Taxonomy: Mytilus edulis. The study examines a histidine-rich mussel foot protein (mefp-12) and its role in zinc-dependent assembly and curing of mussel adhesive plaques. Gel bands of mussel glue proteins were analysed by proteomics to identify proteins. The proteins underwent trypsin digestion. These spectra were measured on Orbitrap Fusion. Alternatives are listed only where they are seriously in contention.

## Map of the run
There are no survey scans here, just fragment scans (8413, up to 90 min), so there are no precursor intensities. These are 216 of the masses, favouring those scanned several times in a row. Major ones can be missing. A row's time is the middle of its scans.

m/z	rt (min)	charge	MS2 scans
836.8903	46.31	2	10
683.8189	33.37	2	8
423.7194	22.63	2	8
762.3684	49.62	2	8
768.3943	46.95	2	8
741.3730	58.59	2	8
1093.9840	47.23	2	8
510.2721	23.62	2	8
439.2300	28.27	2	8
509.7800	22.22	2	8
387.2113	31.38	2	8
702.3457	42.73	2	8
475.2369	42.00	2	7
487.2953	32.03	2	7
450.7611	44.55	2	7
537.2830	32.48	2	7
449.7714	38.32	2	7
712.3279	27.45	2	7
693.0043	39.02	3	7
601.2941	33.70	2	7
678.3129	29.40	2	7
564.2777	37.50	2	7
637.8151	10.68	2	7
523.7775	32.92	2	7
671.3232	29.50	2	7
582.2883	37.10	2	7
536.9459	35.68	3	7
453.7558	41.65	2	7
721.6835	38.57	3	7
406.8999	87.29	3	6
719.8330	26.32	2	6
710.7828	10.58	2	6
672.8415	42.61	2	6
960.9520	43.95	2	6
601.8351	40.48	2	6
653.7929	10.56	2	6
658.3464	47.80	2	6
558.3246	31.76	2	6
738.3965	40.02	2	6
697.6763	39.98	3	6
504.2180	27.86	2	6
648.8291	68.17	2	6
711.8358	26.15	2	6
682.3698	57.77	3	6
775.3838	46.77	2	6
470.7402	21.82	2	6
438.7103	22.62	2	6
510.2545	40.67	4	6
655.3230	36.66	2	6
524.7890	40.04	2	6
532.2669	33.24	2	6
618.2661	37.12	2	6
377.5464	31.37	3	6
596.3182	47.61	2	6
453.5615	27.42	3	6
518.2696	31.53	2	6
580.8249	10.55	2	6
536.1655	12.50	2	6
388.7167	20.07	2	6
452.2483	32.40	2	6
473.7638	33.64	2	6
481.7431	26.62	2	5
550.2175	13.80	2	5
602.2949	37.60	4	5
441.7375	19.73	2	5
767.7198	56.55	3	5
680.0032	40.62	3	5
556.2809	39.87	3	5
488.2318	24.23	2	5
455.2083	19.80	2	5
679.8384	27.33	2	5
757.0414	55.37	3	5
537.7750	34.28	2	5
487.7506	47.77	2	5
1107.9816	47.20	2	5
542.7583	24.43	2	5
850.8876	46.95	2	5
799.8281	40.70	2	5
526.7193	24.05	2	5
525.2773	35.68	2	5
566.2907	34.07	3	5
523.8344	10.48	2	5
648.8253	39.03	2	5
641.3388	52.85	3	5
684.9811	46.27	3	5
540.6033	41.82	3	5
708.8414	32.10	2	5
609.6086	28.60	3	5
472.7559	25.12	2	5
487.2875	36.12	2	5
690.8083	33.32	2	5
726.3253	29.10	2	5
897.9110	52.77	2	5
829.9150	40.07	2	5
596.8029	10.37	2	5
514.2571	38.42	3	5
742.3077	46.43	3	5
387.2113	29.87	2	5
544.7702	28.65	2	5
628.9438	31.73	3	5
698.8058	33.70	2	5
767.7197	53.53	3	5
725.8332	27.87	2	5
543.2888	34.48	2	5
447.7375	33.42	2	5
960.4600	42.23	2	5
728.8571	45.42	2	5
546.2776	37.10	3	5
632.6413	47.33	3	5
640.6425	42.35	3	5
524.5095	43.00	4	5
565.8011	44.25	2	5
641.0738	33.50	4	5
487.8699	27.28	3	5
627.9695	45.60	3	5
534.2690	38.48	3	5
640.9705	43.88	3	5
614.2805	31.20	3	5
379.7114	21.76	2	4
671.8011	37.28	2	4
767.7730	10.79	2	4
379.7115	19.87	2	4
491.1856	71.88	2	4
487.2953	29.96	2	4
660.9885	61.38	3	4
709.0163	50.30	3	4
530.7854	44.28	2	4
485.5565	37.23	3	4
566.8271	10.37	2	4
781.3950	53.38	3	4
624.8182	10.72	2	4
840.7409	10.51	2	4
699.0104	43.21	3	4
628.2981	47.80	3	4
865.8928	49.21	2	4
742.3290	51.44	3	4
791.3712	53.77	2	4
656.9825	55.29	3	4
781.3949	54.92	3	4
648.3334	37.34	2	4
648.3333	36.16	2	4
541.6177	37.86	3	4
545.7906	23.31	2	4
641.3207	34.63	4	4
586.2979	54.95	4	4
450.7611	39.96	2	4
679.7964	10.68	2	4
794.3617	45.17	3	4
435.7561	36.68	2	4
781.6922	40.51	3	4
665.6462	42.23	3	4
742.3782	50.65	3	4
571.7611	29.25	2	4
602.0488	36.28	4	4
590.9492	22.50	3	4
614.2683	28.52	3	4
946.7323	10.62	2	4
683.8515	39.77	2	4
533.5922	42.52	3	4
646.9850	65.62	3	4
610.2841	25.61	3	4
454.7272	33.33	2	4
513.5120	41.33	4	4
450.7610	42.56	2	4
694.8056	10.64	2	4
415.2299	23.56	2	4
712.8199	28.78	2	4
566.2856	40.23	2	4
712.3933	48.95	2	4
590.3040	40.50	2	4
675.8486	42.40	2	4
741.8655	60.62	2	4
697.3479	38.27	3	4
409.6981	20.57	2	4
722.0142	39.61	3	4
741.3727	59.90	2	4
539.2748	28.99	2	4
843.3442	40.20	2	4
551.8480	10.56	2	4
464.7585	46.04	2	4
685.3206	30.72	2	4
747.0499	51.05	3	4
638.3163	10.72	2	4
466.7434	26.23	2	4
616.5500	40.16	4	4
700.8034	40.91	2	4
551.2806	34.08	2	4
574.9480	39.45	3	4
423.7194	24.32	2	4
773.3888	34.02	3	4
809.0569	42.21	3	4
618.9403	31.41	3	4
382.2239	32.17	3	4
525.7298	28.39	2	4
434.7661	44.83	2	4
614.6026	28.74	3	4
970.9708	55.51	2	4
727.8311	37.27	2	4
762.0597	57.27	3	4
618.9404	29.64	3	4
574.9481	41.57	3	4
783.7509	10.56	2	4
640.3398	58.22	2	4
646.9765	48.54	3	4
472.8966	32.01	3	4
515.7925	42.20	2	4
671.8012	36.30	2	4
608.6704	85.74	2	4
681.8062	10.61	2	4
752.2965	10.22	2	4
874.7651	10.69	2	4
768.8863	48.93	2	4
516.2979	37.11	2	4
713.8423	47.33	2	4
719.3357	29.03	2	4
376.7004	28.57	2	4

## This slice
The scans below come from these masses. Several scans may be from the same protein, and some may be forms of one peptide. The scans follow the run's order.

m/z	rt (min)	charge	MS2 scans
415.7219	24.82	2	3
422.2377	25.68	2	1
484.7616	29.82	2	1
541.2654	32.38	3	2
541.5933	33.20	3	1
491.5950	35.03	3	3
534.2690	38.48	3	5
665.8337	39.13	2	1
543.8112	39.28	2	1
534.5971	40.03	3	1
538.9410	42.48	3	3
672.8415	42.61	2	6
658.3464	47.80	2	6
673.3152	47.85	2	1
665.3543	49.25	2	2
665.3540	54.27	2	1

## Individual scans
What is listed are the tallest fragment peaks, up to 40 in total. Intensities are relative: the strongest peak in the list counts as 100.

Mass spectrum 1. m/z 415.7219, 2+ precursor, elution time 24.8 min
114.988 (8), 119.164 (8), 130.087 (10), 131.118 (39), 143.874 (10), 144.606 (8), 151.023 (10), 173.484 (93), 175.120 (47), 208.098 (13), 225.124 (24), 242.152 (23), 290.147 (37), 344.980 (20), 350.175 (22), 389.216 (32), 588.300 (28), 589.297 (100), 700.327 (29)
Ions assigned: 175.120 is y1 | 290.147 is y2 | 389.216 is y3 | 589.297 is y5 | 242.152 is b2 | 700.327 is y6-NH3 | 350.175 is y6-H2O^2+ | 225.124 is b2-NH3
Best hit: LQAEVN[+0.9840]R
Estimated probability: 0.99

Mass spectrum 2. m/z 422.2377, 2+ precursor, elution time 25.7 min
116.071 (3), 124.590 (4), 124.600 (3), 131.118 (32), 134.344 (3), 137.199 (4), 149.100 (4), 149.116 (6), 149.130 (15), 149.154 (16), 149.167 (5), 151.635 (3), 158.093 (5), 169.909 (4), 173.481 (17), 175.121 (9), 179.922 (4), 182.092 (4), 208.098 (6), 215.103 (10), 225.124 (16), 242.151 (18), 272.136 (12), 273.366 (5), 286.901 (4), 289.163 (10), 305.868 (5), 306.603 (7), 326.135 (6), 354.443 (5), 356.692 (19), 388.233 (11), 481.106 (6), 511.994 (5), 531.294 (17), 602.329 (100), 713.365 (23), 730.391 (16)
Relative to scan 1, the neutral mass is about 13.03 Da heavier. Shared peaks include scan 1's b2 and y1. Moved by the same mass: scan 1's y5 to 602.329.
Ions assigned: 175.121 is y1 | 289.163 is y2 | 388.233 is y3 | 531.294 is y4 | 602.329 is y5 | 730.391 is y6 | 242.151 is b2 | 158.093 is y1-NH3 | 272.136 is y2-NH3 | 713.365 is y6-NH3 | 356.692 is y6-H2O^2+ | 225.124 is b2-NH3 | 215.103 is int. AE[+14.0157]
Best hit: LQAE[+14.0157]VNR
Estimated probability: 0.90

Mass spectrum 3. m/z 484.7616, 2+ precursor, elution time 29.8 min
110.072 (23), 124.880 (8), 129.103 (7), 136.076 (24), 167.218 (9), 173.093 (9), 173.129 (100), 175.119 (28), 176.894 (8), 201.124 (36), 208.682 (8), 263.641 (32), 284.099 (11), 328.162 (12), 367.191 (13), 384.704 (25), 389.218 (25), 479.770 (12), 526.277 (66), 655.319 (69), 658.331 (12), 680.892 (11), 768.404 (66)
Ions assigned: 175.119 is y1 | 389.218 is y3 | 526.277 is y4 | 263.641 is y4^2+ | 655.319 is y5 | 328.162 is y5^2+ | 768.404 is y6 | 384.704 is y6^2+ | 201.124 is b2 | 173.129 is a2 | 110.072 is imm(H)
Best hit: SLLEHAE[+14.0157]R
Estimated probability: 0.90

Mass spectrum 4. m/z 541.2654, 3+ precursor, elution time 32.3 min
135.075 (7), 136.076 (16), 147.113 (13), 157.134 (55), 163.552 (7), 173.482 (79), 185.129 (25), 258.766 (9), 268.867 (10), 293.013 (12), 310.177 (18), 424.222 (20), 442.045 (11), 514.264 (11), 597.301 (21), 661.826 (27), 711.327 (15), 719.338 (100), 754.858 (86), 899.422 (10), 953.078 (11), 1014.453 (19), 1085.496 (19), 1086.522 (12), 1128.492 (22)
Ions assigned: 147.113 is y1 | 310.177 is y2 | 424.222 is y3 | 597.301 is y9^2+ | 661.826 is y10^2+ | 719.338 is y11^2+ | 754.858 is y12^2+ | 185.129 is b2 | 157.134 is a2 | 514.264 is int. DELR | 136.076 is imm(Y)
Best hit: LADELRQEQDNYK
Estimated probability: 0.99

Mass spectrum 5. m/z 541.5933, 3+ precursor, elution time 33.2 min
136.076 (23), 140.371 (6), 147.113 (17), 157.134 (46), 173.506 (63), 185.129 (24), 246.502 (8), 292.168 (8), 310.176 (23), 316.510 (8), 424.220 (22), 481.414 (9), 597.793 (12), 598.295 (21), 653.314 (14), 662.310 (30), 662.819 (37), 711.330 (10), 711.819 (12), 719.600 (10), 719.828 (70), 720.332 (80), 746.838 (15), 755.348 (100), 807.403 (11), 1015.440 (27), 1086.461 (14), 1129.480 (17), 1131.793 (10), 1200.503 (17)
Ions assigned: 147.113 is y1 | 310.176 is y2 | 424.220 is y3 | 597.793 is y9^2+ | 662.310 is y10^2+ | 719.828 is y11^2+ | 755.348 is y12^2+ | 185.129 is b2 | 292.168 is y2-H2O | 653.314 is y10-H2O^2+ | 746.838 is y12-NH3^2+ | 157.134 is a2 | 136.076 is imm(Y) | 720.332 is y11^2+ isotope
Best hit: LADELRQEQ[+0.9840]DNYK
Estimated probability: 0.45
Close rivals: LADELRQ[+0.9840]EQDNYK [0.40]; LADELRQEQDN[+0.9840]YK [0.10]

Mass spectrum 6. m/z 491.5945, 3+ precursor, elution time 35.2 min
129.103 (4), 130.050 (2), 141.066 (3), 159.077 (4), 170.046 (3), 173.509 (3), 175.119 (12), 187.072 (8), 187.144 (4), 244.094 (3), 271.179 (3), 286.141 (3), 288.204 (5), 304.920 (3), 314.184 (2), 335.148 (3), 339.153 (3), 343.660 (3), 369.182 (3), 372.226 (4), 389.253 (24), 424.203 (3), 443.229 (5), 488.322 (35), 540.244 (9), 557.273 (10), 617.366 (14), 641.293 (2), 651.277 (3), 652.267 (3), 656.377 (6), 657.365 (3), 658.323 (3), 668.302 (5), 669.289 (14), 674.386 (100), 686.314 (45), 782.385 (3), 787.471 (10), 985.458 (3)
Ions assigned: 288.204 is y2 | 389.253 is y3 | 488.322 is y4 | 617.366 is y5 | 674.386 is y6 | 787.471 is y7 | 314.184 is b3 | 443.229 is b4 | 557.273 is b5 | 686.314 is b6 | 343.660 is b6^2+ | 985.458 is b9 | 271.179 is y2-NH3 | 372.226 is y3-NH3 | 656.377 is y6-H2O | 657.365 is y6-NH3 | 540.244 is b5-NH3 | 668.302 is b6-H2O | 669.289 is b6-NH3 | 335.148 is b6-NH3^2+ | 658.323 is a6 | 159.077 is int. GE-CO | 187.072 is int. GE | 244.094 is int. EN | 286.141 is int. GEV
Best hit: KNAENELGEVTVR[+14.0157]
Estimated probability: 0.45

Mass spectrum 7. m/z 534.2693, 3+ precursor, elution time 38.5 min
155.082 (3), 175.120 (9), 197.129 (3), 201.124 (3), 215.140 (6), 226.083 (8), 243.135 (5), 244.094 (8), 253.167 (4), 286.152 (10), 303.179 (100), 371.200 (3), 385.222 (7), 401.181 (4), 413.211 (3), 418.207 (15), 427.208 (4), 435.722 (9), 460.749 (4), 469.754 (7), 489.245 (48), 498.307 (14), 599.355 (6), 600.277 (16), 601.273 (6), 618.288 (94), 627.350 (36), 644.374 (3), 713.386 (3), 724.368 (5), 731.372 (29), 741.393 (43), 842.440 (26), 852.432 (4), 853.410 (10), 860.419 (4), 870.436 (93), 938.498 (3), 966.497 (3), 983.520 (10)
Ions assigned: 175.120 is y1 | 303.179 is y2 | 418.207 is y3 | 489.245 is y4 | 618.288 is y5 | 731.372 is y6 | 860.419 is y7 | 385.222 is b3 | 498.307 is b4 | 627.350 is b5 | 741.393 is b6 | 371.200 is b6^2+ | 870.436 is b7 | 435.722 is b7^2+ | 983.520 is b8 | 286.152 is y2-NH3 | 401.181 is y3-NH3 | 600.277 is y5-H2O | 253.167 is b2-NH3 | 724.368 is b6-NH3 | 852.432 is b7-H2O | 853.410 is b7-NH3 | 427.208 is b7-NH3^2+ | 966.497 is b8-NH3 | 599.355 is a5 | 842.440 is a7 | 215.140 is int. LE-CO | 226.083 is int. EN-H2O | 243.135 is int. LE | 244.094 is int. EN
Best hit: IRDLENELEADQR
Estimated probability: 0.99

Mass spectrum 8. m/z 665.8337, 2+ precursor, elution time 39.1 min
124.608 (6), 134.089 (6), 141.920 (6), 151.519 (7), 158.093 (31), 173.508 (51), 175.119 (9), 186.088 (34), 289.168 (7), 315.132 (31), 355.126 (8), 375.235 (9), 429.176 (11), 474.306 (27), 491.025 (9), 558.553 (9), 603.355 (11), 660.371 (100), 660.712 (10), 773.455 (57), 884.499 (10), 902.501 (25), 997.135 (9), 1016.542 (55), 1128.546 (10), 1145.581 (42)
Ions assigned: 175.119 is y1 | 375.235 is y3 | 474.306 is y4 | 603.355 is y5 | 660.371 is y6 | 773.455 is y7 | 902.501 is y8 | 1016.542 is y9 | 1145.581 is y10 | 186.088 is b2 | 315.132 is b3 | 429.176 is b4 | 1128.546 is y10-NH3 | 158.093 is a2
Best hit: NAENELGEVTVR
Estimated probability: 0.99

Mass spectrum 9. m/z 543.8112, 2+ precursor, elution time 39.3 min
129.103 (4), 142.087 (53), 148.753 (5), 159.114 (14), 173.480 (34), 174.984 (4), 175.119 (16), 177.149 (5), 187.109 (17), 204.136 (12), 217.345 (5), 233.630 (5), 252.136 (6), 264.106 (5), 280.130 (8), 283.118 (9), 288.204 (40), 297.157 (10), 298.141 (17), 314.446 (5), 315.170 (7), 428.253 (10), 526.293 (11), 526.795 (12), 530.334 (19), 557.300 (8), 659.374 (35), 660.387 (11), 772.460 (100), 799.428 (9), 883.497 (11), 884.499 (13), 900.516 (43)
Ions assigned: 175.119 is y1 | 288.204 is y2 | 530.334 is y4 | 659.374 is y5 | 772.460 is y6 | 900.516 is y7 | 315.170 is b2 | 428.253 is b3 | 557.300 is b4 | 799.428 is b6 | 883.497 is y7-NH3 | 297.157 is b2-H2O | 298.141 is b2-NH3 | 159.114 is a1
Best hit: K[+58.0055]QLEIEIR
Estimated probability: 0.75

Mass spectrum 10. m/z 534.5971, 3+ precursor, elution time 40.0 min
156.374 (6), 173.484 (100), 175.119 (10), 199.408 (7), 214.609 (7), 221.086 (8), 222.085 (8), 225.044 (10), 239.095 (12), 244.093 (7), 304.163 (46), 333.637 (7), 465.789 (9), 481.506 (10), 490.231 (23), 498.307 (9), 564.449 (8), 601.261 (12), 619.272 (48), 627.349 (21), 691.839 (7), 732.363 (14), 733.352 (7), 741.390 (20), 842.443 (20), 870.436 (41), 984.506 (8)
Compared with scan 7, this peptide measures about 0.98 Da heavier. The peaks in common include that scan's b4, b5, b6, b7 and y1. Moved by the same mass: scan 7's y2 to 304.163, y4 to 490.231, y5 to 619.272, y6 to 732.363.
Ions assigned: 175.119 is y1 | 304.163 is y2 | 490.231 is y4 | 619.272 is y5 | 732.363 is y6 | 498.307 is b4 | 627.349 is b5 | 741.390 is b6 | 870.436 is b7 | 601.261 is y5-H2O | 842.443 is a7 | 244.093 is int. EN
Best hit: IRDLENELEADQ[+0.9840]R
Estimated probability: 0.99

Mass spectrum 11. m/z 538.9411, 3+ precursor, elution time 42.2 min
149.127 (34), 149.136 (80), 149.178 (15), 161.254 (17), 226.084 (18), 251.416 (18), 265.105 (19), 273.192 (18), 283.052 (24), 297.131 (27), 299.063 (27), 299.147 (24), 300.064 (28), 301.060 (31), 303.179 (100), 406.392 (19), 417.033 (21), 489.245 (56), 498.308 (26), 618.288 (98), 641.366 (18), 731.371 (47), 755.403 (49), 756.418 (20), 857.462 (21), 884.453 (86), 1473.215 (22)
Against scan 7, the neutral mass is about 14.02 Da heavier. Recurring here: that scan's b4, y2, y4, y5 and y6. Shifted by that mass: scan 7's b5 to 641.366, b6 to 755.403, b7 to 884.453.
Ions assigned: 303.179 is y2 | 489.245 is y4 | 618.288 is y5 | 731.371 is y6 | 498.308 is b4 | 641.366 is b5 | 755.403 is b6 | 884.453 is b7
Best hit: IRDLE[+14.0157]NELEADQR
Estimated probability: 0.85

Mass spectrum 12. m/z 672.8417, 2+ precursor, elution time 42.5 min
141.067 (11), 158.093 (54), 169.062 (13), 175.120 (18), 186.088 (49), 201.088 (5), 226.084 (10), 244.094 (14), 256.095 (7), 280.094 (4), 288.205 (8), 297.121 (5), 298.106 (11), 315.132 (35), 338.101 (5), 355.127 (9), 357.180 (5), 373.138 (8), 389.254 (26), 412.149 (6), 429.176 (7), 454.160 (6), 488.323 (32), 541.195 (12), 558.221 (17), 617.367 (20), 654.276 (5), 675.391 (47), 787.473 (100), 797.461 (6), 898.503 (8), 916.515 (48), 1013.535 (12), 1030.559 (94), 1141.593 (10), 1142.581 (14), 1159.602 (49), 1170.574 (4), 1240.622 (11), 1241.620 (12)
Ions assigned: no assignments
Best hit: unassigned

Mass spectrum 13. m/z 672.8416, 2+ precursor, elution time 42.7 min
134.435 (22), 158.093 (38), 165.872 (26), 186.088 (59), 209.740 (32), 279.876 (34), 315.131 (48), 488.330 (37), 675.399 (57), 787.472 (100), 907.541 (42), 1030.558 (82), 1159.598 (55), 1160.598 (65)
Ions assigned: 787.472 is y7 | 1030.558 is y9 | 1159.598 is y10 | 186.088 is b2 | 315.131 is b3 | 158.093 is a2 | 1160.598 is y10 isotope
Best hit: NAENELGE[+14.0157]VTVR
Estimated probability: 0.30

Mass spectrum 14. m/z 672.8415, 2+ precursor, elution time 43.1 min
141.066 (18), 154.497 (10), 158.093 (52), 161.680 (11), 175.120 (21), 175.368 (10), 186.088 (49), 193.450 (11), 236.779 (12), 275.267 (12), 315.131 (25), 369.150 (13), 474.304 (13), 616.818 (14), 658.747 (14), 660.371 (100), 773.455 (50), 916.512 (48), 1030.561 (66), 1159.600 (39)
Against scan 8, the neutral mass is about 14.02 Da heavier. The peaks in common include scan 8's b2, b3, y1, y4, y6 and y7. Moved by the same mass: scan 8's y8 to 916.512, y9 to 1030.561, y10 to 1159.600.
Ions assigned: 175.120 is y1 | 474.304 is y4 | 660.371 is y6 | 773.455 is y7 | 916.512 is y8 | 1030.561 is y9 | 1159.600 is y10 | 186.088 is b2 | 315.131 is b3 | 158.093 is a2
Best hit: NAENE[+14.0157]LGEVTVR
Estimated probability: 0.90

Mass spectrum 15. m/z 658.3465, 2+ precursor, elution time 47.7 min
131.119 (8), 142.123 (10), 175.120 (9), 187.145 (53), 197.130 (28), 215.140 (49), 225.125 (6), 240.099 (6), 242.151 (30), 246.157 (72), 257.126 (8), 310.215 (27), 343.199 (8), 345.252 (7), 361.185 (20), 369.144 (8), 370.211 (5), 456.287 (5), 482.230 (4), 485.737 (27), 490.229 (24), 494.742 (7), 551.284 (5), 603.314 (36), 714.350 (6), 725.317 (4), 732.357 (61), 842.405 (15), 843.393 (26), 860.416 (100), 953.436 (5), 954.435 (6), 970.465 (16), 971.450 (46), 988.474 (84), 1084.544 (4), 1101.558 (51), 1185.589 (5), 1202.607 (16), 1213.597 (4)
Ions assigned: 175.120 is y1 | 246.157 is y2 | 361.185 is y3 | 490.229 is y4 | 603.314 is y5 | 732.357 is y6 | 860.416 is y7 | 988.474 is y8 | 494.742 is y8^2+ | 1101.558 is y9 | 551.284 is y9^2+ | 1202.607 is y10 | 215.140 is b2 | 456.287 is b4 | 714.350 is y6-H2O | 842.405 is y7-H2O | 843.393 is y7-NH3 | 970.465 is y8-H2O | 971.450 is y8-NH3 | 485.737 is y8-H2O^2+ | 1185.589 is y10-NH3 | 197.130 is b2-H2O | 310.215 is b3-H2O | 187.145 is a2 | 242.151 is int. IQ | 257.126 is int. QQ | 343.199 is int. TIQ | 370.211 is int. IQQ
Best hit: ITIQQELEDAR
Estimated probability: 0.99

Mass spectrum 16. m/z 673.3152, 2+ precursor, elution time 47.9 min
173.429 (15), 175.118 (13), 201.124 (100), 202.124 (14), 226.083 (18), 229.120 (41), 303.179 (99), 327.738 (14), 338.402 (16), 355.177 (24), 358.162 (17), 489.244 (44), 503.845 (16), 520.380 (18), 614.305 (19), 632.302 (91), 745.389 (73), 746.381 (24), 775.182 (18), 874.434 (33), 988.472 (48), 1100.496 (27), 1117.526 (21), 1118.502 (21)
Compared with scan 11, this peptide measures about 269.19 Da lighter. The peaks in common include that scan's y2 and y4. Shifted by that mass: that scan's b4 to 229.120 (b2 here).
Ions assigned: 175.118 is y1 | 303.179 is y2 | 489.244 is y4 | 632.302 is y5 | 745.389 is y6 | 874.434 is y7 | 988.472 is y8 | 1117.526 is y9 | 229.120 is b2 | 358.162 is b3 | 1100.496 is y9-NH3 | 201.124 is a2
Best hit: DLENELE[+14.0157]ADQR
Estimated probability: 0.90

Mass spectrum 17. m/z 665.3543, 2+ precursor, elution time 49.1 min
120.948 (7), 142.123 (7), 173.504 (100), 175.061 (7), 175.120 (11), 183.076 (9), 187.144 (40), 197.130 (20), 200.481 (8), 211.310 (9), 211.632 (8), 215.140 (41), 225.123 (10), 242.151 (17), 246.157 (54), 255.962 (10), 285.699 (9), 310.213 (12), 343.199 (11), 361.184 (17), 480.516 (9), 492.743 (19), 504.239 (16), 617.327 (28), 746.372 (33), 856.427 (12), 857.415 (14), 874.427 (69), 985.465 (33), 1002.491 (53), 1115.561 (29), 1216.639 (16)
Compared with scan 15, this peptide measures about 14.02 Da heavier. The peaks in common include that scan's b2, y1, y2 and y3. Shifted by that mass: that scan's y4 to 504.239, y5 to 617.327, y6 to 746.372, y7 to 874.427, y8 to 1002.491.
Ions assigned: 175.120 is y1 | 246.157 is y2 | 361.184 is y3 | 504.239 is y4 | 617.327 is y5 | 746.372 is y6 | 874.427 is y7 | 1002.491 is y8 | 1115.561 is y9 | 1216.639 is y10 | 215.140 is b2 | 856.427 is y7-H2O | 857.415 is y7-NH3 | 985.465 is y8-NH3 | 492.743 is y8-H2O^2+ | 197.130 is b2-H2O | 310.213 is b3-H2O | 187.144 is a2 | 242.151 is int. IQ | 343.199 is int. TIQ
Best hit: ITIQQELE[+14.0157]DAR
Estimated probability: 0.90

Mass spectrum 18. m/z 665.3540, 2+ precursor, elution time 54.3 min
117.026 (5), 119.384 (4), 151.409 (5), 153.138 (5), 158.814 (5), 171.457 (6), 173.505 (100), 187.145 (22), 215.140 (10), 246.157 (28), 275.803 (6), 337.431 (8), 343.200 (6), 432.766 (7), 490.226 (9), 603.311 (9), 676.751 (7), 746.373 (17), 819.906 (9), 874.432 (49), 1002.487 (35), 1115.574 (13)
The same precursor as scan 17, but 5 min later. A modification may sit on another residue here, which would move the fragments between the two sites. The peaks in common include that scan's b2, y2, y6, y7, y8 and y9.
Ions assigned: 246.157 is y2 | 490.226 is y4 | 603.311 is y5 | 746.373 is y6 | 874.432 is y7 | 1002.487 is y8 | 1115.574 is y9 | 215.140 is b2 | 187.145 is a2 | 343.200 is int. TIQ
Best hit: ITIQQE[+14.0157]LEDAR
Estimated probability: 0.90

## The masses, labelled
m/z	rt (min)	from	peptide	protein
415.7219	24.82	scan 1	LQAEVN[+0.9840]R	Paramyosin (A0A8S3RM96)
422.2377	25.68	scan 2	LQAE[+14.0157]VNR	Paramyosin (A0A8S3RM96)
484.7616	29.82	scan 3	SLLEHAE[+14.0157]R	Paramyosin (A0A8S3RM96)
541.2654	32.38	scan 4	LADELRQEQDNYK	Paramyosin (A0A8S3RM96)
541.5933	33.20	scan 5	LADELRQEQ[+0.9840]DNYK (site uncertain)	Paramyosin (A0A8S3RM96)
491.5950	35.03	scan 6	KNAENELGEVTVR[+14.0157] (only a guess)	Paramyosin (A0A8S3RM96), if the peptide is right
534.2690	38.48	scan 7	IRDLENELEADQR	Paramyosin (A0A8S3RM96)
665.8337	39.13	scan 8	NAENELGEVTVR	Paramyosin (A0A8S3RM96)
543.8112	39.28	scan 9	K[+58.0055]QLEIEIR (uncertain)	Paramyosin (A0A8S3RM96), if the peptide is right
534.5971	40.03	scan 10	IRDLENELEADQ[+0.9840]R	Paramyosin (A0A8S3RM96)
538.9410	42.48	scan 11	IRDLE[+14.0157]NELEADQR	Paramyosin (A0A8S3RM96)
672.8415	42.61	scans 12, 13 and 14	NAENE[+14.0157]LGEVTVR	Paramyosin (A0A8S3RM96)
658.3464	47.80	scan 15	ITIQQELEDAR	Paramyosin (A0A8S3RM96)
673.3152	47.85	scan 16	DLENELE[+14.0157]ADQR	Paramyosin (A0A8S3RM96)
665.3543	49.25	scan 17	ITIQQELE[+14.0157]DAR	Paramyosin (A0A8S3RM96)
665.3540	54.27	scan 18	ITIQQE[+14.0157]LEDAR	Paramyosin (A0A8S3RM96)

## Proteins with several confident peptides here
- Scans 1, 2, 3, 4, 5, 7, 8, 10, 11, 14, 15, 16, 17 and 18: 7 peptides of Paramyosin (MEDL_24660, A0A8S3RM96). These scans cover residues 606-624, 628-639, 685-704 and 746-758 of its 869 residues. Scans 6, 9 and 13 may belong here too.